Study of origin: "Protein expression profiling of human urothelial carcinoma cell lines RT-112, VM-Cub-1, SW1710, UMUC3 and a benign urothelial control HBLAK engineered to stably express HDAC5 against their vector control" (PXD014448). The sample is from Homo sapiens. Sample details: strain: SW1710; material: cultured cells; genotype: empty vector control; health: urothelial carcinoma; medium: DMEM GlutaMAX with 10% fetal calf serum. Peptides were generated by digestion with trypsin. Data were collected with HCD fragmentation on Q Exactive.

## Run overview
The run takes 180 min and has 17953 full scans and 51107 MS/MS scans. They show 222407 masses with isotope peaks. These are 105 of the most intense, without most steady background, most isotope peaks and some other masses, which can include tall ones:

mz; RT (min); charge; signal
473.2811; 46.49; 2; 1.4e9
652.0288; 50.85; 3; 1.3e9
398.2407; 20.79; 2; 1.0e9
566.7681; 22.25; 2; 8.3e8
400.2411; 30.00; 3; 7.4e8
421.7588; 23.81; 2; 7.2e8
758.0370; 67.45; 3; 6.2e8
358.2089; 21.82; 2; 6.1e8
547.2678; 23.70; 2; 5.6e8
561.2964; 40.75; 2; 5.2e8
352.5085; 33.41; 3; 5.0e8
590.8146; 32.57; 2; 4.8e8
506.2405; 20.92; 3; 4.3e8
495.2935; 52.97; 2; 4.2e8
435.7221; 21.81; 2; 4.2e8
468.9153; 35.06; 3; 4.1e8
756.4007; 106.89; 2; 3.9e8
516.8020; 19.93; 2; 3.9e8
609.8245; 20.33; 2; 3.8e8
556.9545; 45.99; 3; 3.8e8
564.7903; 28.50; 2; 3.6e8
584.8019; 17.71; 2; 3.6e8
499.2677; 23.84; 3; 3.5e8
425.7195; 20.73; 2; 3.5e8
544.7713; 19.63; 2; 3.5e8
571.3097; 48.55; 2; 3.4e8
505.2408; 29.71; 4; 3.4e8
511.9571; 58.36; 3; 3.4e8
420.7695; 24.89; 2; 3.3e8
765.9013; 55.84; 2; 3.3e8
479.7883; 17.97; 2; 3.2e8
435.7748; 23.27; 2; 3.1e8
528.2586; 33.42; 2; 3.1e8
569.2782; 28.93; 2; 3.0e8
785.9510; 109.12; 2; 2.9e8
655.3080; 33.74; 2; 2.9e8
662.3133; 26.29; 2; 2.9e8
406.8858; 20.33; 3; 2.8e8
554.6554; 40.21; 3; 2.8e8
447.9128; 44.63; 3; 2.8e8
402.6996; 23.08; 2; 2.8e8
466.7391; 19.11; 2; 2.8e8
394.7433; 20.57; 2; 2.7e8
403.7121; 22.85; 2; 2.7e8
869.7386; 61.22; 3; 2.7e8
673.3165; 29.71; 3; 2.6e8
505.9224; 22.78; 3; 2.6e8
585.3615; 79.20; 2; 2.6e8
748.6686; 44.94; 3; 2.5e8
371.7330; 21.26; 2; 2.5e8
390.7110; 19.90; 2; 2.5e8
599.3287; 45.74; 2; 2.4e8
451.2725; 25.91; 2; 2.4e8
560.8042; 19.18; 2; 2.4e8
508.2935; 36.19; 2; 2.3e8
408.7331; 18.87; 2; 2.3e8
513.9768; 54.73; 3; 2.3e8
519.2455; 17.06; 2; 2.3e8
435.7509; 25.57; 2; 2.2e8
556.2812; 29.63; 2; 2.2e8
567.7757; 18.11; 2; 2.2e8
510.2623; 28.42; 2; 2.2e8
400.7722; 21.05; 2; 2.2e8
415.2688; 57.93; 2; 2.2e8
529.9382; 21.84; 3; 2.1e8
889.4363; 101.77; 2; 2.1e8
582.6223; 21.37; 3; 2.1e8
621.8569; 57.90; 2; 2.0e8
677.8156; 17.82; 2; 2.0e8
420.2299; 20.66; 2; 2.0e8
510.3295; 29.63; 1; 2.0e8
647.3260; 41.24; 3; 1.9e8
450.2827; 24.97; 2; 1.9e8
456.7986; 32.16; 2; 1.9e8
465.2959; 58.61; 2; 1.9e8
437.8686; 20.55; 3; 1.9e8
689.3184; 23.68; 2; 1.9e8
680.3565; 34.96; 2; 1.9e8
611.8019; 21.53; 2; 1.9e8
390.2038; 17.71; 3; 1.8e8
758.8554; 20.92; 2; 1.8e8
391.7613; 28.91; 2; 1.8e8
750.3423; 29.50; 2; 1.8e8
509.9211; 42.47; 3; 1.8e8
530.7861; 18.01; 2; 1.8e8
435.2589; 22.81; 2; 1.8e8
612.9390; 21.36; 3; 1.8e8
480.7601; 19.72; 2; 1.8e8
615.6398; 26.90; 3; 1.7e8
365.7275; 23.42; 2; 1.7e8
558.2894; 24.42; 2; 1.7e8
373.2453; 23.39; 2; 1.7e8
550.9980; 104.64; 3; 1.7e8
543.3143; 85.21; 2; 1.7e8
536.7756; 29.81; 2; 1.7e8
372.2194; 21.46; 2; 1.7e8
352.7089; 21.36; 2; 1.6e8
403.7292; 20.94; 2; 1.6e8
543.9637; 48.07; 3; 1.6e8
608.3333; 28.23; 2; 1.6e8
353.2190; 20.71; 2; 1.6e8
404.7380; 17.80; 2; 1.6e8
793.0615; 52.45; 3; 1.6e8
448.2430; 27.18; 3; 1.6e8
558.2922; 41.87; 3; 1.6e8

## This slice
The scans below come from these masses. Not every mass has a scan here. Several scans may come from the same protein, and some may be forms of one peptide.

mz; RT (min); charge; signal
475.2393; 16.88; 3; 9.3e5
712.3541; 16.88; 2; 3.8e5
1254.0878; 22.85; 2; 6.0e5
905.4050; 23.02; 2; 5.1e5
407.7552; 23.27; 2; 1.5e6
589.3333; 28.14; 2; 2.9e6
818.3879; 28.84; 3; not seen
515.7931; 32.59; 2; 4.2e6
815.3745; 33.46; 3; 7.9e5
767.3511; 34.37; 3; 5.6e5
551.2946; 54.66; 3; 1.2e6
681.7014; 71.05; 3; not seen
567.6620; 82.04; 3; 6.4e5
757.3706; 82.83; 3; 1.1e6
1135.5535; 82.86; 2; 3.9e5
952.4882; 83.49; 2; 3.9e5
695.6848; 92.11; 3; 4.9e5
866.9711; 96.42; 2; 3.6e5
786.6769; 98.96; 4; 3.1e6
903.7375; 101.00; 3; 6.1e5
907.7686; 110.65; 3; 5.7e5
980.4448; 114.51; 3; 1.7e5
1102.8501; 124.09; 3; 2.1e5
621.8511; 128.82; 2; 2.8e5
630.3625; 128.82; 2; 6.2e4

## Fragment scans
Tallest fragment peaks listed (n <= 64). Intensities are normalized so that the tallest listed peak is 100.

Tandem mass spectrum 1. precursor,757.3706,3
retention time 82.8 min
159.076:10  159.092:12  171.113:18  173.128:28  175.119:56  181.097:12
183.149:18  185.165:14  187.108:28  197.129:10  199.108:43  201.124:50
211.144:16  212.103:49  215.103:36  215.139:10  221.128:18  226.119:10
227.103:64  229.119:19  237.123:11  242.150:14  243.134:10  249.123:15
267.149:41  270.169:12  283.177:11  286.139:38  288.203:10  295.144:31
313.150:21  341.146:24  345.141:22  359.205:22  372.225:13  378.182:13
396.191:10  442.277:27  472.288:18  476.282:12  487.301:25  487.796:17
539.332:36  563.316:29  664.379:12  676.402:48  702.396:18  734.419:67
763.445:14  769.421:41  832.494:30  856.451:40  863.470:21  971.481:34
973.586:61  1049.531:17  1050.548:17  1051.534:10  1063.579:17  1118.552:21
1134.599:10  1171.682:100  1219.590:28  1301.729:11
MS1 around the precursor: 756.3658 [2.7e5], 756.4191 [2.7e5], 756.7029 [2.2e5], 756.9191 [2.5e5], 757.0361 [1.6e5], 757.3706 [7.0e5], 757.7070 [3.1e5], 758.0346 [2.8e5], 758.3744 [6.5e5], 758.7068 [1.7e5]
Ion assignments: y1 (175.12); a2 (187.11); b2 (215.10); b3 (286.14); y2 (288.20); y6-NH3++ (359.21); y6 (734.42); y7 (863.47); y9 (1063.58)
Sequences that fit:
- DVALSSGSAC(+57.02)TSASLEPSYVLR, 90%
From: Cysteine desulfurase (NFS1, Q9Y697)
Apparently also in the isolation window: GGPEPTPLVQTFLR/2 at m/z 756.42, with b3 (212.10); b4 (341.15); y5 (664.38); y6 (763.45); y8 (973.59); y10 (1171.68)

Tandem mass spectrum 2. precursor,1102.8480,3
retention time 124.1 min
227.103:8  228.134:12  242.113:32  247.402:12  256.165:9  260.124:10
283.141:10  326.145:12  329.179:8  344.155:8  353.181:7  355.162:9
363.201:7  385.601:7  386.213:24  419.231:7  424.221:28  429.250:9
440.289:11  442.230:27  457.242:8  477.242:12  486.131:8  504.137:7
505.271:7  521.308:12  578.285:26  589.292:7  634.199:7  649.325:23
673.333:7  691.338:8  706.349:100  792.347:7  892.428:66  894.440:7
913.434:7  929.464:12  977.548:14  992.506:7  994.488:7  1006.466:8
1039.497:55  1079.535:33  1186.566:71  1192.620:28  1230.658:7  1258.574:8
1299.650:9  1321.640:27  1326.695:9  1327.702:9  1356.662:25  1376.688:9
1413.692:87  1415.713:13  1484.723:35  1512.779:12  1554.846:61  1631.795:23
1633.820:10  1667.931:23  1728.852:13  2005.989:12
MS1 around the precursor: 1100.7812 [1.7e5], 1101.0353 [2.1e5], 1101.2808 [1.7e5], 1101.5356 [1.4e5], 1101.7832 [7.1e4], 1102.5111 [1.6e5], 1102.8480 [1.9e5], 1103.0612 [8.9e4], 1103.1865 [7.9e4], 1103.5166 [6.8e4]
Ion assignments: int(GGL) (228.13); b4-H2O (326.15); b4 (344.16); y3 (363.20); b5 (457.24); y4 (477.24); y5 (578.29); y6 (649.33); b7-H2O (673.33); b7 (691.34); y7 (706.35); y8 (892.43); y9 (1039.50); y10 (1186.57); y11 (1299.65); y12 (1356.66); y13 (1413.69); y14 (1512.78); y16 (1728.85)
Sequences that fit:
- GASQIYAGYTC(+57.02)SFAVSEVGGLFFWGATNTSR at M+2, 99%
From: Protein RCC2 (RCC2, Q9P258)

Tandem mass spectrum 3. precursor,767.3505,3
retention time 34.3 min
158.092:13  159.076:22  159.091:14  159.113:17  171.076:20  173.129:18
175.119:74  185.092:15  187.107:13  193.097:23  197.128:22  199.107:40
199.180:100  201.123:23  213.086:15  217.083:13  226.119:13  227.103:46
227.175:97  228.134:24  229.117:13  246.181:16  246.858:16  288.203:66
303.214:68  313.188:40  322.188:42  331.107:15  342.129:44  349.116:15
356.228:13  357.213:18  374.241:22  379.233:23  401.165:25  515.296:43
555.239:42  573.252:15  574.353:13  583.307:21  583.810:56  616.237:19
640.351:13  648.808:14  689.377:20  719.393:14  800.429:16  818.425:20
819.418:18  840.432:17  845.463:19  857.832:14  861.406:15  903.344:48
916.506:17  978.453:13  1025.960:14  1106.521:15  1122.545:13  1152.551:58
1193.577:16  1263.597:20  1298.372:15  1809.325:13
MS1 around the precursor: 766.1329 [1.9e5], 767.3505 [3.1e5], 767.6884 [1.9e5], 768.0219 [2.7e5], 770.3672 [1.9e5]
Ion assignments: y2 (246.18); b3-H2O (331.11); b3 (349.12); y3-H2O (356.23); y3-NH3 (357.21); y3 (374.24); y5 (574.35); b6-H2O (616.24); y6 (689.38); y7 (818.43); b9-H2O (903.34); y10 (1152.55); y11-NH3 (1263.60)
Sequences that fit:
- C(+57.02)STPSTDATVQGNYEDTVQVK, 90%
From: Prostaglandin F2 receptor negative regulator (PTGFRN, Q9P2B2)

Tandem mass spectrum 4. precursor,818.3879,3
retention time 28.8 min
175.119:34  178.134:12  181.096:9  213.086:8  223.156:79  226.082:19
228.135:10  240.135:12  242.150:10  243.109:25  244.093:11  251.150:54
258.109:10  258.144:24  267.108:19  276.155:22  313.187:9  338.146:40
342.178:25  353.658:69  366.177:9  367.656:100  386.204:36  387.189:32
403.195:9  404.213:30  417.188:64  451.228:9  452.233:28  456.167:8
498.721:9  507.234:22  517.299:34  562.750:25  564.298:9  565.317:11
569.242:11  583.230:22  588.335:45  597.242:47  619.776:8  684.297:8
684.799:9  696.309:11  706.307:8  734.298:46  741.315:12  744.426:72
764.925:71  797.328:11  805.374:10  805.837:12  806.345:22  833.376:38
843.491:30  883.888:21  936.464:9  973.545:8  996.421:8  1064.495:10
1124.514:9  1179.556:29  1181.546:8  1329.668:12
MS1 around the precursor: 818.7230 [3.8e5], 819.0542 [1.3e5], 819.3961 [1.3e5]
Ion assignments: a2 (223.16); int(NE-H2O) (226.08); int(GVA) (228.14); int(IQ) (242.15); int(QN) (243.11); int(NE) (244.09); b2 (251.15); int(QE) (258.11); y2-H2O (258.14); y2 (276.16); int(AIQ) (313.19); b3 (366.18); b6++ (367.66); y3-H2O (386.20); y3-NH3 (387.19); y3 (404.21); b7++ (417.19); b8++ (498.72); y4 (517.30); b9++ (562.75); y5 (588.34); b5 (597.24); b10++ (619.78); b11++ (684.30); b11++ iso1 (684.80); a6 (706.31); b6 (734.30); b12++ (741.32); y7 (744.43); b13-NH3++ (797.33); a7 (805.37); b13++ (805.84); b13++ iso1 (806.35); b7 (833.38); y8 (843.49); b15++ (883.89); y12 (1329.67)
Sequences that fit:
- HIDC(+57.02)AHVYQNENEVGVAIQEK, 99%
From: Aldo-keto reductase family 1 member B1 (AKR1B1, P15121)

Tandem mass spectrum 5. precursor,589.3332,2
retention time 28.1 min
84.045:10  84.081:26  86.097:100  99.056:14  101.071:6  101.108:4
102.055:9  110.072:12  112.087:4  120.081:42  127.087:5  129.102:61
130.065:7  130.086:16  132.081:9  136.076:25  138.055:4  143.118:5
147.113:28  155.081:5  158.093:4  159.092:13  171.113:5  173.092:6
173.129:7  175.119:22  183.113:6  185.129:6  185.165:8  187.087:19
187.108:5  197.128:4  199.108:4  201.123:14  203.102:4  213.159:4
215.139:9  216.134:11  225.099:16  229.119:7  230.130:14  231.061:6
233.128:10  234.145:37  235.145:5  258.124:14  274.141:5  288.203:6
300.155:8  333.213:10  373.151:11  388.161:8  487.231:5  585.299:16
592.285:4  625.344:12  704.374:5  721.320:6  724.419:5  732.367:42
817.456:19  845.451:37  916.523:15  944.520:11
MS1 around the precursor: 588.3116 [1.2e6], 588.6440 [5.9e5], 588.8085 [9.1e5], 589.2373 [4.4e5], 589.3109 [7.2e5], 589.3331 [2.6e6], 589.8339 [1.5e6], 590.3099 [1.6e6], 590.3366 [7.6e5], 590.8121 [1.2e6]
Ion assignments: immonium E-H2O (84.05); immonium K-NH3 (84.08); immonium L/I (86.10); immonium K (101.11); immonium E (102.06); immonium R-NH3 (112.09); immonium F (120.08); y1-H2O (129.10); y1-NH3 (130.09); y1 (147.11); int(IV-CO) (185.17); int(VS) (187.11); int(IV) (213.16); y4-NH3++ (215.14); y2-H2O (216.13); y2 (234.15); y3 (333.21); b4 (585.30); a5 (704.37); b5 (732.37); a6 (817.46); b6 (845.45); a7 (916.52); b7 (944.52)
Sequences that fit:
- (+57.02)-REELFIVSK, 65%
- RE(+57.02)ELFIVSK, 5%
- none of these, 30%
The peaks do not settle the modification site.
From: Aldo-keto reductase family 1 member B1 (AKR1B1, P15121), if the peptide is right

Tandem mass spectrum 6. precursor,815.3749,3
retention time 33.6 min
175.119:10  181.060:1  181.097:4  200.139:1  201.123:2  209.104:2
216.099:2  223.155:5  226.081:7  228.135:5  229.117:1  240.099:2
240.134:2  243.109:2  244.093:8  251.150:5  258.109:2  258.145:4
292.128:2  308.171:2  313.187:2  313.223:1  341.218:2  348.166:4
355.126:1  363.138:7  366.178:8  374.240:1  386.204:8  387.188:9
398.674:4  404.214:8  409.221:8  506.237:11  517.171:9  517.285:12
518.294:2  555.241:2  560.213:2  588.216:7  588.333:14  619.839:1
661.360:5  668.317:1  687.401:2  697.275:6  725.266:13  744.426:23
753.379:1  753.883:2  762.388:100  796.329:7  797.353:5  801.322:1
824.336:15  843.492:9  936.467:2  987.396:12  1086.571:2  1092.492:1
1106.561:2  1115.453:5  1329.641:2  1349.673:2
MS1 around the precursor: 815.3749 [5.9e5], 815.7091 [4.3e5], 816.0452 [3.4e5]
Compared with scan 4, the neutral mass is about 9.04 Da lighter. Shared peaks include scan 4's b2, b3, y3, y5, y7 and y8. Shifted by that mass, divided by the ion's charge: scan 4's b5 to 588.22, b6 to 725.27, b6++ to 363.14, b7 to 824.34, b13++ to 801.32.
Ion assignments: int(ID-CO) (201.12); int(AH) (209.10); int(NE-CO) (216.10); a2 (223.16); int(NE-H2O) (226.08); int(GVA) (228.14); int(ID) (229.12); int(QE-H2O) (240.10); int(QN) (243.11); int(NE) (244.09); b2 (251.15); int(QE) (258.11); y2-H2O (258.15); int(YQ) (292.13); int(AHV) (308.17); int(AIQ) (313.19); int(GVAI) (341.22); b3-H2O (348.17); b6++ (363.14); b3 (366.18); y3-H2O (386.20); y3-NH3 (387.19); y3 (404.21); b4 (517.17); a5 (560.21); b5 (588.22); y5 (588.33); y6 (687.40); a6 (697.28); b6 (725.27); y7 (744.43); b13++ (801.32); b7 (824.34); y8 (843.49); b8 (987.40); y10 (1086.57); b9 (1115.45)
Sequences that fit:
- HIDC(+47.98)AHVYQNENEVGVAIQEK, 90%
From: Aldo-keto reductase family 1 member B1 (AKR1B1, P15121)

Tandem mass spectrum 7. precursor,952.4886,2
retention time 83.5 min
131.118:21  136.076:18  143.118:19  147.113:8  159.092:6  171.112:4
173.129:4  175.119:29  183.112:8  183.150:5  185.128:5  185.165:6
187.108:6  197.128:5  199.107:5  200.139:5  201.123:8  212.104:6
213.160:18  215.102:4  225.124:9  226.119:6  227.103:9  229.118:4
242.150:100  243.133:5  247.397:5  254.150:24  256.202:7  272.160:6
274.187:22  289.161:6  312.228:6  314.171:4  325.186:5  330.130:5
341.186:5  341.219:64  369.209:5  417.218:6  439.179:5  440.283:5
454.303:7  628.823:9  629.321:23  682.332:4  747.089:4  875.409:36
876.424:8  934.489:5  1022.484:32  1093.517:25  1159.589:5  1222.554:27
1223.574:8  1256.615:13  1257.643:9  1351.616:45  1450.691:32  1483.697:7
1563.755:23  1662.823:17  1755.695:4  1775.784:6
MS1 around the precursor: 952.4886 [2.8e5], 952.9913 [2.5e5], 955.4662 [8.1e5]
Ion assignments: y1 (175.12); int(VL-CO) (185.17); int(VE-CO) (201.12); int(VL) (213.16); b2-NH3 (225.12); int(VE) (229.12); b2 (242.15); y2 (289.16); int(VLV) (312.23); int(EEA) (330.13); b3 (341.22); y3 (417.22); int(QVLV) (440.28); b4 (454.30); y7 (875.41); y8 (1022.48); y9 (1093.52); y10 (1222.55); y11 (1351.62); y12 (1450.69); y13 (1563.76); y14 (1662.82)
Sequences that fit:
- LQVLVEEAFGC(+57.02)QLQNR, 99%
From: Nondiscriminating glutamyl-tRNA synthetase EARS2, mitochondrial (EARS2, Q5JPH6)

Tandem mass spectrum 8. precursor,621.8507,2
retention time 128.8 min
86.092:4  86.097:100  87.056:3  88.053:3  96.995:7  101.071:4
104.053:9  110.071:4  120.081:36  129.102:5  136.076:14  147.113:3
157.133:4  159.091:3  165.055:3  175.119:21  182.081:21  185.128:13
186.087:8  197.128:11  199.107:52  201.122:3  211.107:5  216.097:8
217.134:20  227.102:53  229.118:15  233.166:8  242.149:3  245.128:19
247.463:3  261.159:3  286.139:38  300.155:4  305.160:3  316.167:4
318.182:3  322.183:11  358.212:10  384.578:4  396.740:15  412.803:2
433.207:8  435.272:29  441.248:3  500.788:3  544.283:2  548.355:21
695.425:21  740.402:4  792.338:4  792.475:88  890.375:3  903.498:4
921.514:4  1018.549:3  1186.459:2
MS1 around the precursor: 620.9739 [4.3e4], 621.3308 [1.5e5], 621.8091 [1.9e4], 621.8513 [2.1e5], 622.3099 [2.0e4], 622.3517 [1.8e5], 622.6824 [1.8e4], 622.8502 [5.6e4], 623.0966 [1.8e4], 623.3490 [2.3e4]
Ion assignments: immonium L/I (86.10); immonium Q (101.07); immonium F (120.08); y1 (175.12); a2 (197.13); int(PE-CO) (199.11); int(PF-CO) (217.13); int(PE) (227.10); int(FI-CO) (233.17); int(PF) (245.13); int(FI) (261.16); y2-NH3 (305.16); y2 (322.18); int(PFI) (358.21); y6++ (396.74); b4-H2O (433.21); y3 (435.27); y8-H2O++ (500.79); y4 (548.36); y5 (695.43); y6 (792.48); b8-H2O (903.50); b8 (921.51)
Sequences that fit:
- (-17.03)-QLPEPFILFR, 99%
From: Rho GTPase-activating protein 29 (ARHGAP29, Q52LW3)

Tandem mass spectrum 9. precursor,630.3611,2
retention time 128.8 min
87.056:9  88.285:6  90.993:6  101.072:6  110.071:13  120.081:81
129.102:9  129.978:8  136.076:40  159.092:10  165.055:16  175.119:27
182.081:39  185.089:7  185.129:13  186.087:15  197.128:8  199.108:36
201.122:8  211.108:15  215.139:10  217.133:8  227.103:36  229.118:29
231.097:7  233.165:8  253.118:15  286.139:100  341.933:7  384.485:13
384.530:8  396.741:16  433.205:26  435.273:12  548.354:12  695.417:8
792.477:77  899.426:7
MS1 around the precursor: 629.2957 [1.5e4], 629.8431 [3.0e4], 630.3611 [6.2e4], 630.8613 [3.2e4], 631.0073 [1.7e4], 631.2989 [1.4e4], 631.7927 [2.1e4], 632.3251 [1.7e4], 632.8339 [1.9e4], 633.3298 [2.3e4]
Against scan 8, this peptide measures about 17.02 Da heavier. The peaks in common include that scan's y1, y3, y4, y5, y6 and y6++.
Ion assignments: a1 (101.07); immonium F (120.08); y1 (175.12); y6++ (396.74); y3 (435.27); y4 (548.35); y5 (695.42); y6 (792.48)
Sequences that fit:
- QLPEPFILFR, 99%
From: Rho GTPase-activating protein 29 (ARHGAP29, Q52LW3)

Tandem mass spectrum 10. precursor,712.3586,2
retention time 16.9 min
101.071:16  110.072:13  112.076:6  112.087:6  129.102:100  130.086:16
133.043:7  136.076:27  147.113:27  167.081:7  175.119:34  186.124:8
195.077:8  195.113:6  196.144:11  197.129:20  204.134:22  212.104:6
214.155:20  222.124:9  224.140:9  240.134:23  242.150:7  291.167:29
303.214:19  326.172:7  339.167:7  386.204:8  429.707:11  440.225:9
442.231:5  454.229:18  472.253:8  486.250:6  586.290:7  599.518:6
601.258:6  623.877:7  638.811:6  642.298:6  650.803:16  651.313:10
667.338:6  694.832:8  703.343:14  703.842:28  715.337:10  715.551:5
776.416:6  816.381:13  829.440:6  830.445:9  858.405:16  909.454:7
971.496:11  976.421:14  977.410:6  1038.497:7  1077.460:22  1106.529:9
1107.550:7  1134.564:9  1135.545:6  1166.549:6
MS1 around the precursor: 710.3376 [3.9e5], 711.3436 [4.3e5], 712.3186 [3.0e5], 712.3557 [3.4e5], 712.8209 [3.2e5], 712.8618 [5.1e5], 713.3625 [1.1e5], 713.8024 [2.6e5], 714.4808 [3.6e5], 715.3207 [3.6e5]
Ion assignments: immonium Q (101.07); y1-H2O (129.10); y1-NH3 (130.09); immonium Y (136.08); y1 (147.11); b2-H2O (240.13); b3 (386.20); y5 (667.34); precursor-H2O++ (703.34); precursor-NH3++ (703.84); y7 (909.45); y8 (1038.50); y9 (1166.55)
Sequences that fit:
- EKQEEIDNYKK, 99%
From: ELKS/Rab6-interacting/CAST family member 1 (ERC1, Q8IUD2)

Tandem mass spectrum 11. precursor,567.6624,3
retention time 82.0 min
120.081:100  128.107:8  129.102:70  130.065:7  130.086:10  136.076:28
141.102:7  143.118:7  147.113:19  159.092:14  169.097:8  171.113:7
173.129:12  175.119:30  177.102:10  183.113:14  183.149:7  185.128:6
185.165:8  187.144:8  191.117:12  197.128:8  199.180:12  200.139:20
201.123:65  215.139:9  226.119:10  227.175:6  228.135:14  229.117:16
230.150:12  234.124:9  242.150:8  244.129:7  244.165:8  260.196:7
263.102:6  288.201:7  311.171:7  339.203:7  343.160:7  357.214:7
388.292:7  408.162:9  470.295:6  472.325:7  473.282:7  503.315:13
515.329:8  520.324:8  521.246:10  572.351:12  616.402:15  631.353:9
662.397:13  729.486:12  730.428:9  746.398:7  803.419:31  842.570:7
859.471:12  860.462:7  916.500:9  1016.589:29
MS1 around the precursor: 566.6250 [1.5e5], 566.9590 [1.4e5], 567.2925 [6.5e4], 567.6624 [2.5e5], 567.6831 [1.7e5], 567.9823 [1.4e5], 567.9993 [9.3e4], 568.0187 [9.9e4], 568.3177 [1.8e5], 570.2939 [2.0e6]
Ion assignments: immonium F (120.08); y1 (175.12); a2 (201.12); b2 (229.12); y2 (288.20); b3 (343.16); y4 (515.33); y5 (662.40); y9 (1016.59)
Sequences that fit:
- DINITKPASVFVQLR, 99%
From: Nuclear factor NF-kappa-B p105 subunit (NFKB1, P19838)
Apparently also in the isolation window: KLNFQVELLLDKLK/3 at m/z 567.68, with y1 (147.11); y2 (260.20); y3 (388.29); y4 (503.32); y5 (616.40); b5 (631.35); y6 (729.49); b6 (730.43); y7 (842.57); b7 (859.47)

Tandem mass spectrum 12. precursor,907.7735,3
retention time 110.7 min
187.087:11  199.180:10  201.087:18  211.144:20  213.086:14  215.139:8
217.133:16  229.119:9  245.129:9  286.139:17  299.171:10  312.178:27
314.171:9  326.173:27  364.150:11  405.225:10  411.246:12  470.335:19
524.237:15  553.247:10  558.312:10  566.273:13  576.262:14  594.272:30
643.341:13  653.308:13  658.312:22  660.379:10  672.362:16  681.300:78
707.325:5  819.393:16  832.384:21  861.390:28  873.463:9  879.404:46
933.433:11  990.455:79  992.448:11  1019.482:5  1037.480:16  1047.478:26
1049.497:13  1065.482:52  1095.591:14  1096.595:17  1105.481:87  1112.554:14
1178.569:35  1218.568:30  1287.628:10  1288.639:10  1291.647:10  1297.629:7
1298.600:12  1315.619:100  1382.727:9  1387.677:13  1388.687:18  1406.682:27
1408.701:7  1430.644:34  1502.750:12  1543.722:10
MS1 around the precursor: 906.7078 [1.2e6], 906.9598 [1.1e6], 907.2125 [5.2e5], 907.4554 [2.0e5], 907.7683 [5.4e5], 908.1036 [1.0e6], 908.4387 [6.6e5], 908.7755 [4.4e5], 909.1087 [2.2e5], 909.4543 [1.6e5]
Ion assignments: int(PI) (211.14); int(DP) (213.09); int(LT) (215.14); int(ID) (229.12); int(SPT) (286.14); y2 (312.18); int(IDP) (326.17); y3 (411.25); b9-H2O++ (524.24); y9++ (553.25); y4 (558.31); a5 (566.27); b5-H2O (576.26); b5 (594.27); a6 (653.31); y11++ (658.31); y5 (672.36); b6 (681.30); y6 (832.38); b8-H2O (861.39); b8 (879.40); y7 (933.43); y8 (990.46); a9 (1037.48); b9-H2O (1047.48); b9 (1065.48); y9 (1105.48); b10 (1178.57); y10 (1218.57); b11 (1291.65); y11-NH3 (1298.60); y11 (1315.62); b12 (1406.68); y12 (1430.64); y13 (1543.72)
Sequences that fit:
- C(+39.99)VLTHSPTWIIDPIDGTC(+57.02)NFVHR, 70%
- none of these, 30%
From: Inositol monophosphatase 2 (IMPA2, O14732), if the peptide is right

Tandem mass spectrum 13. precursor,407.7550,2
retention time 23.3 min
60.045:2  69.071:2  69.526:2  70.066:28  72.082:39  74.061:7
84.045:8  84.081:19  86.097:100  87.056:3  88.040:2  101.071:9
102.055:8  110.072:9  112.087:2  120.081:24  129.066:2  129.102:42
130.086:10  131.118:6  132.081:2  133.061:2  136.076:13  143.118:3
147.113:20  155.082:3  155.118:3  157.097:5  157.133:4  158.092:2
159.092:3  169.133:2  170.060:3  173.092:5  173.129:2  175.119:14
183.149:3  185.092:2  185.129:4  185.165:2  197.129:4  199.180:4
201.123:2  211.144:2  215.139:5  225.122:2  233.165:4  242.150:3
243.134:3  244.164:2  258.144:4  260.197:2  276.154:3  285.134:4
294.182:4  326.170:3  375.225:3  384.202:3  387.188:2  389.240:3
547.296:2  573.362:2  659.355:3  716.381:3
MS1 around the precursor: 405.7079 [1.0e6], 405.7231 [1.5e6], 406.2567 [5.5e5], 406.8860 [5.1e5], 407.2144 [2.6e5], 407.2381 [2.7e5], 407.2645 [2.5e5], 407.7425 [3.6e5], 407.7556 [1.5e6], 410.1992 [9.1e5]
Ion assignments: immonium E-H2O (84.05); immonium K-NH3 (84.08); immonium L/I (86.10); immonium Q (101.07); immonium E (102.06); y1-H2O (129.10); y1-NH3 (130.09); y1 (147.11); b2-NH3 (225.12); b2 (242.15); y2-H2O (258.14); y2 (276.15); y3 (389.24); y5 (573.36)
Sequences that fit:
- LQALLEK, 30%
- QLAIELK, 15%
- none of these, 55%
More than one sequence is compatible with the scan.

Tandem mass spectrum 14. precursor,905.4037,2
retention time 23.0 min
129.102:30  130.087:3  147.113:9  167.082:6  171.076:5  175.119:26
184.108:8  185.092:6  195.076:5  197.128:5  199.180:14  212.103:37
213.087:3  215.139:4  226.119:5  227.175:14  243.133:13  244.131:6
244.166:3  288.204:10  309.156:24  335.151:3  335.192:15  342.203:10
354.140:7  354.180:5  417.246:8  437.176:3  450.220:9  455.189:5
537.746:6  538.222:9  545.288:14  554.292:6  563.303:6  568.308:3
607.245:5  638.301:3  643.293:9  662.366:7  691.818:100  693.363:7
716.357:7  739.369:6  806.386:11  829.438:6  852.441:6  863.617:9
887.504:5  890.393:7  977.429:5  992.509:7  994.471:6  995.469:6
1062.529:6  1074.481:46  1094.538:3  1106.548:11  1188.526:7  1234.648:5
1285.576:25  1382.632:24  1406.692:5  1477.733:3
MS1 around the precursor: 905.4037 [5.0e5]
Ion assignments: y1 (175.12); int(PNP) (309.16); y2 (335.15); y9++ (537.75); y4 (545.29); y11++ (643.29); y12++ (691.82); y7 (890.39); b10 (977.43); y9 (1074.48); y10 (1188.53); y11 (1285.58); y12 (1382.63)
Sequences that fit:
- ESPNPPNPSGQC(+57.02)PIC(+57.02)R, 99%
From: Large ribosomal subunit protein mL66 (MRPS18A, Q9NVS2)

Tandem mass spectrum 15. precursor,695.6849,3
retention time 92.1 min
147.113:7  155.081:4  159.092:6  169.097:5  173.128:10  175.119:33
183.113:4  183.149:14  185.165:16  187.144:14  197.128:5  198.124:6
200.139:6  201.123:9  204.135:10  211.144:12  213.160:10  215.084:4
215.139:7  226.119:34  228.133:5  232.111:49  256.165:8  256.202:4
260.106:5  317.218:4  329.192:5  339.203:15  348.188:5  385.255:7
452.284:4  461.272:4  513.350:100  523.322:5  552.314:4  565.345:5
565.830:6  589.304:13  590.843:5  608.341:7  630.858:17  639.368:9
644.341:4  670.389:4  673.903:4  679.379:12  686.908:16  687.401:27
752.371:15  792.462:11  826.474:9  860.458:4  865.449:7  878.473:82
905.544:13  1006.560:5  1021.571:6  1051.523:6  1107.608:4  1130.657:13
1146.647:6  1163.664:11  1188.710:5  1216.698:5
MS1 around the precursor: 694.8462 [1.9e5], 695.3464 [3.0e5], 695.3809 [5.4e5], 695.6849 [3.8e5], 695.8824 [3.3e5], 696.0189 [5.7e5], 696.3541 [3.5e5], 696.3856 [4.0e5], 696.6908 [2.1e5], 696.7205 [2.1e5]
Ion assignments: y1 (175.12); a2 (187.14); b2-H2O (197.13); b2 (215.14); y5 (589.30); b6-H2O (644.34); y6 (752.37); y7 (865.45); y9 (1051.52)
Sequences that fit:
- TLQATFPGAFGELYTQNAR, 90%
From: Glypican-1 (GPC1, P35052)

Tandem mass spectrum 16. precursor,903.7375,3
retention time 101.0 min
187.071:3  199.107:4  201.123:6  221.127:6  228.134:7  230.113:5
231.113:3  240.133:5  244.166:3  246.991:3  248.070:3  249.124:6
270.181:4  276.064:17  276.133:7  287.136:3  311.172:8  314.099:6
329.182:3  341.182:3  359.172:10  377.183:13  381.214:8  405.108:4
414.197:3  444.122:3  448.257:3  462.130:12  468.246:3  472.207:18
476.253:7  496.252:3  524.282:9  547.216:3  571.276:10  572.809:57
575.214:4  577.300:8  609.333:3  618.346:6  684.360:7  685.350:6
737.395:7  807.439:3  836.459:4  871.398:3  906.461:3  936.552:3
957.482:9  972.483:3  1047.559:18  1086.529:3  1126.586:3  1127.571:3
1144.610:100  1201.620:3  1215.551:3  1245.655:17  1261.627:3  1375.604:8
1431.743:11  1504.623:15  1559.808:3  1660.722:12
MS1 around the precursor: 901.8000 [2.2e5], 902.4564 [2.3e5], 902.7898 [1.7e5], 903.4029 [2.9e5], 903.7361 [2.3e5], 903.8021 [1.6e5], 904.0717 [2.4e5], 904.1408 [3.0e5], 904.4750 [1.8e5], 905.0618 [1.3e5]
Ion assignments: a2 (248.07); int(GIV) (270.18); b2 (276.06); b3 (405.11); int(QGVE) (414.20); b4-H2O (444.12); b4 (462.13); y3 (472.21); a5 (547.22); y4 (571.28); b5 (575.21); y5 (684.36); y7 (957.48); y8 (1086.53); y9 (1215.55); y10 (1375.60); y11 (1504.62); y13 (1660.72)
Sequences that fit:
- DC(+57.02)EGIVVFQGVEC(+57.02)EEC(+57.02)LLVC(+57.02)HR at M+1, 98%
From: Rho GTPase-activating protein 29 (ARHGAP29, Q52LW3)

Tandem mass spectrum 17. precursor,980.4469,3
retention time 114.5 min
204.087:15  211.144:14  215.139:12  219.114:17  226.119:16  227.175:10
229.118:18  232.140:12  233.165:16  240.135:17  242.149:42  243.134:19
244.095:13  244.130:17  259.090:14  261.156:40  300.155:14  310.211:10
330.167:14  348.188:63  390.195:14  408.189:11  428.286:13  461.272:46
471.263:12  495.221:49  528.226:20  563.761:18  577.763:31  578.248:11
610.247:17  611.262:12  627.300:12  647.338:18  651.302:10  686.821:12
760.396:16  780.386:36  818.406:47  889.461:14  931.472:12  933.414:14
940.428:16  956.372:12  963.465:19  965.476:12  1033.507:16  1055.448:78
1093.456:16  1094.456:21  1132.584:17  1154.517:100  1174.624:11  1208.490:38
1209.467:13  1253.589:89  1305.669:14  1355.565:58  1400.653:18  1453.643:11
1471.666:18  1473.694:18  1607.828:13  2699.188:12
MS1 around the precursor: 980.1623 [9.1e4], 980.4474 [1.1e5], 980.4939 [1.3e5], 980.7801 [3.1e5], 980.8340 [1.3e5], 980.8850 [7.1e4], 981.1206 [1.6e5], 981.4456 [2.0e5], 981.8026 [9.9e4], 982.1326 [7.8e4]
Ion assignments: int(EL-CO) (215.14); int(FA) (219.11); b2 (229.12); int(EL) (243.13); y2-NH3 (244.13); y2 (261.16); int(GEL) (300.16); int(ELS) (330.17); y3 (348.19); y4 (461.27); b9++ (528.23); b10++ (577.76); b11++ (627.30); y6 (647.34); b7 (780.39); y8 (818.41); y9 (933.41); b8 (940.43); b9 (1055.45); y10 (1093.46); y10 iso1 (1094.46); b10 (1154.52); y11 (1208.49); b11 (1253.59); y12 (1355.57); b12 (1400.65)
Sequences that fit:
- VELSDHVC(+57.02)DVVFALFDC(+57.02)DGNGELSNK, 99%
From: Calcium uptake protein 1, mitochondrial (MICU1, Q9BPX6)

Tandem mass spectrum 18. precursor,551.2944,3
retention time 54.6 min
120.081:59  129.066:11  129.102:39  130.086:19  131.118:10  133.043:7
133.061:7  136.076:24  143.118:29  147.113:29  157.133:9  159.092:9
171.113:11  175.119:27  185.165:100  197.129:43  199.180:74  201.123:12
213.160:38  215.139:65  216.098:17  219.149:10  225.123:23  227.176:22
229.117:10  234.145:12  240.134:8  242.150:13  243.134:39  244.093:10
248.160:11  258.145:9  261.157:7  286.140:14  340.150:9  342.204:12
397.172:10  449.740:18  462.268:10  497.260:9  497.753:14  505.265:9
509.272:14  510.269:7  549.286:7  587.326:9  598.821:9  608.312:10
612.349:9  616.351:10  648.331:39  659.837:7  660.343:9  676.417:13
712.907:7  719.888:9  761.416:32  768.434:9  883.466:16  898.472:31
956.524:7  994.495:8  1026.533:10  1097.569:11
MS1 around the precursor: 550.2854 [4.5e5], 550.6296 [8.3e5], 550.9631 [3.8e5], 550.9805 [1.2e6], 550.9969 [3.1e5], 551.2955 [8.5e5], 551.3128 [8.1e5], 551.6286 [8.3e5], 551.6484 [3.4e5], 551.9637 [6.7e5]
Ion assignments: y1-H2O (129.10); y1-NH3 (130.09); y1 (147.11); a2 (215.14); b2-H2O (225.12); b2 (243.13); y2 (248.16); int(LDG) (286.14); b3-H2O (340.15); b4-H2O (397.17); y9-H2O++ (497.26); y9-NH3++ (497.75); y5 (612.35); y7 (768.43); y8 (883.47); y9-NH3 (994.50)
Sequences that fit:
- ELDGIIQDGVHNITK, 90%
From: ATP-dependent RNA helicase SUPV3L1, mitochondrial (SUPV3L1, Q8IYB8)
Apparently also in the isolation window: LVLEVAQHLGESTVR/3 at m/z 550.98, with y1 (175.12); b2 (213.16); y4 (462.27); y6 (648.33); y7 (761.42); y8 (898.47); y9 (1026.53); y10 (1097.57)

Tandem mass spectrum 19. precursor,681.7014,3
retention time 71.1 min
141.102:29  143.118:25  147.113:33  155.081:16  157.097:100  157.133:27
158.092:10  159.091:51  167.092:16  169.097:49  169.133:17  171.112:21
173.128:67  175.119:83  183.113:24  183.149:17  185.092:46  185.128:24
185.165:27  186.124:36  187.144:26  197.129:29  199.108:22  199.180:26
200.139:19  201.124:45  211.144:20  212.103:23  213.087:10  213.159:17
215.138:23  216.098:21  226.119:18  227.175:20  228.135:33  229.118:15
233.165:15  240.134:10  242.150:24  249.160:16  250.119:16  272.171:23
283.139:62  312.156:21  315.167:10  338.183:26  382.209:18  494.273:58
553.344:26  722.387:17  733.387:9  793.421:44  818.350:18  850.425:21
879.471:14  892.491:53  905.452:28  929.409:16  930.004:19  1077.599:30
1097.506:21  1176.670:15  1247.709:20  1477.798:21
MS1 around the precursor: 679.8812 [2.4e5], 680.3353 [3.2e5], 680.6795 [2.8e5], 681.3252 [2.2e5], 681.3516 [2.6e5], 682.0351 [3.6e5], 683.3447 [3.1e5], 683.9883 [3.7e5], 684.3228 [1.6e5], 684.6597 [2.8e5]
Ion assignments: a2 (157.10); y1-NH3 (158.09); y1 (175.12); b2 (185.09); int(PGQ) (283.14); y2 (338.18); int(PGQV) (382.21); y4 (494.27); y6 (722.39); y7 (793.42); y8 (892.49); y17++ (930.00); y9 (1077.60); y10 (1176.67); y11 (1247.71); y13 (1477.80)
Sequences that fit:
- SPPGQVTEAVK(+57.02)VAIDVGYR, 90%
From: Aldo-keto reductase family 1 member B1 (AKR1B1, P15121)

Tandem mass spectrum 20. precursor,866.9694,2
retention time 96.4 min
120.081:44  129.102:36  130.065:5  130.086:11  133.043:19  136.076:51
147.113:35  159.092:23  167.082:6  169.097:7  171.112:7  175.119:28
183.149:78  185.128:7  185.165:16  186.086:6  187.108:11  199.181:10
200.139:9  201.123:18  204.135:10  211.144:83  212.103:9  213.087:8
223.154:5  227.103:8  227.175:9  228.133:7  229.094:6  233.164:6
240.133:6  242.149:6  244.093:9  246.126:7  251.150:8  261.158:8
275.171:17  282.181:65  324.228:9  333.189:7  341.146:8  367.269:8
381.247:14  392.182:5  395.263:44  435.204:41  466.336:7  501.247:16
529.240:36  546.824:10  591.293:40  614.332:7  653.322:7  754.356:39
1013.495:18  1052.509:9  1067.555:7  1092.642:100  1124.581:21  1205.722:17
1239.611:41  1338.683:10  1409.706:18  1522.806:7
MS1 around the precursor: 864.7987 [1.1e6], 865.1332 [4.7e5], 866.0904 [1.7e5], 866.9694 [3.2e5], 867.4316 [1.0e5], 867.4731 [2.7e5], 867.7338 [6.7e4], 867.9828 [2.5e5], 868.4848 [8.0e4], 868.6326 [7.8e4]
Ion assignments: y1-H2O (129.10); y1-NH3 (130.09); immonium C(cam) (133.04); immonium Y (136.08); y1 (147.11); int(AV) (171.11); a2 (183.15); int(IA) (185.13); y2-NH3 (187.11); int(LI-CO) (199.18); int(SL) (201.12); y2 (204.14); b2 (211.14); int(LI) (227.18); y3 (275.17); int(PIA) (282.18); b3 (324.23); a4 (367.27); int(PIAV) (381.25); b4 (395.26); y4 (435.20); y6 (591.29); y7 (754.36); y10 (1067.56); y11 (1124.58); y12 (1239.61); y13 (1338.68); y14 (1409.71); y15 (1522.81)
Sequences that fit:
- LPIAVN(+0.98)GSLIYGVC(+57.02)AGK, 99%
From: Glutamyl-tRNA(Gln) amidotransferase subunit B, mitochondrial (GATB, O75879)

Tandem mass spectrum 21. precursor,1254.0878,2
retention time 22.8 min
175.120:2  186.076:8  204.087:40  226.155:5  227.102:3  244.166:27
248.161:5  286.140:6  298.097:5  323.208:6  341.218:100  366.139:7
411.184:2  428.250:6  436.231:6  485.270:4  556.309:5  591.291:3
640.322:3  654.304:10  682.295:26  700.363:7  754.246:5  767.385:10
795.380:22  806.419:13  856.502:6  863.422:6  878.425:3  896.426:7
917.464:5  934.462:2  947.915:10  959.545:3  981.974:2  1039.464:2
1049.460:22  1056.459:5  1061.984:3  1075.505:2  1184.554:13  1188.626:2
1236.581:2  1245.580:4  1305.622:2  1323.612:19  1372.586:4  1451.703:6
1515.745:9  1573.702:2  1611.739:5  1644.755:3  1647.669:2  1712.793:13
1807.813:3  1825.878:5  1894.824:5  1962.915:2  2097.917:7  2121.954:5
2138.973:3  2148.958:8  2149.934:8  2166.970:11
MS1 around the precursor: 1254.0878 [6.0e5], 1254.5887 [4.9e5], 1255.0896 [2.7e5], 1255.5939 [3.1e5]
Ion assignments: y2-H2O (226.16); int(PE) (227.10); y2 (244.17); b3 (286.14); int(C(+57.02)H) (298.10); y3-H2O (323.21); y3 (341.22); int(C(+57.02)HI) (411.18); y4 (428.25); y5 (485.27); y6 (556.31); a6 (654.30); b6 (682.30); y8 (700.36); a7 (767.39); b7 (795.38); y9 (863.42); b8-H2O (878.43); b8 (896.43); y10 (934.46); y18++ (981.97); b9 (1056.46); y19++ (1061.98); b10 (1184.55); precursor-NH3++ (1245.58); y13-H2O (1305.62); y13 (1323.61); y14 (1451.70); b13 (1573.70); y15 (1611.74); b14 (1644.76); y16 (1712.79); b15 (1807.81); y17 (1825.88); y18 (1962.92); a20 (2138.97); b20-H2O (2148.96); b20-NH3 (2149.93); b20 (2166.97)
Sequences that fit:
- VGEVC(+57.02)HITC(+57.02)KPEYAYGSAGSPPK, 99%
From: Peptidyl-prolyl cis-trans isomerase FKBP4 (FKBP4, Q02790)

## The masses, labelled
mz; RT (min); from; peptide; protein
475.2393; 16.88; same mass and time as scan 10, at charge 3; EKQEEIDNYKK; ERC1
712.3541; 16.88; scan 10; EKQEEIDNYKK; ERC1
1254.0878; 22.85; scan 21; VGEVC(+57.02)HITC(+57.02)KPEYAYGSAGSPPK; FKBP4
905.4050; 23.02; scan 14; ESPNPPNPSGQC(+57.02)PIC(+57.02)R; MRPS18A
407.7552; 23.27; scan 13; LQALLEK (only a guess); -
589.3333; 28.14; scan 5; (+57.02)-REELFIVSK (uncertain); AKR1B1, if the peptide is right
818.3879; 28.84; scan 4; HIDC(+57.02)AHVYQNENEVGVAIQEK; AKR1B1
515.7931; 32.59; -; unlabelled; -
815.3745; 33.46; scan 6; HIDC(+47.98)AHVYQNENEVGVAIQEK; AKR1B1
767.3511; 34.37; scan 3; C(+57.02)STPSTDATVQGNYEDTVQVK; PTGFRN
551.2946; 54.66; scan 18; ELDGIIQDGVHNITK; SUPV3L1
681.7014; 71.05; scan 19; SPPGQVTEAVK(+57.02)VAIDVGYR; AKR1B1
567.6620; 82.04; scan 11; DINITKPASVFVQLR; NFKB1
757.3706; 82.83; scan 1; DVALSSGSAC(+57.02)TSASLEPSYVLR; NFS1
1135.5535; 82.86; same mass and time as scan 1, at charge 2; DVALSSGSAC(+57.02)TSASLEPSYVLR; NFS1
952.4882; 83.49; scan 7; LQVLVEEAFGC(+57.02)QLQNR; EARS2
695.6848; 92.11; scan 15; TLQATFPGAFGELYTQNAR; GPC1
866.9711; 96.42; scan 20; LPIAVN(+0.98)GSLIYGVC(+57.02)AGK; GATB
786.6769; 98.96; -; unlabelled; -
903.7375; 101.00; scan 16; DC(+57.02)EGIVVFQGVEC(+57.02)EEC(+57.02)LLVC(+57.02)HR at M+1; ARHGAP29
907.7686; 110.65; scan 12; C(+39.99)VLTHSPTWIIDPIDGTC(+57.02)NFVHR (uncertain); IMPA2, if the peptide is right
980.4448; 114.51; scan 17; VELSDHVC(+57.02)DVVFALFDC(+57.02)DGNGELSNK; MICU1
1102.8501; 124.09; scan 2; GASQIYAGYTC(+57.02)SFAVSEVGGLFFWGATNTSR at M+2; RCC2
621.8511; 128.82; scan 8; (-17.03)-QLPEPFILFR; ARHGAP29
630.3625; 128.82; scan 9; QLPEPFILFR; ARHGAP29

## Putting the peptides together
- Scans 4, 6 and 19: 2 peptides of Aldo-keto reductase family 1 member B1 (AKR1B1, P15121). These scans cover residues 23-62 of its 316 residues. Scan 5 may belong here too.
- Scans 8, 9 and 16: 2 peptides of Rho GTPase-activating protein 29 (ARHGAP29, Q52LW3). These scans cover residues 626-647 and 749-758 of its 1261 residues.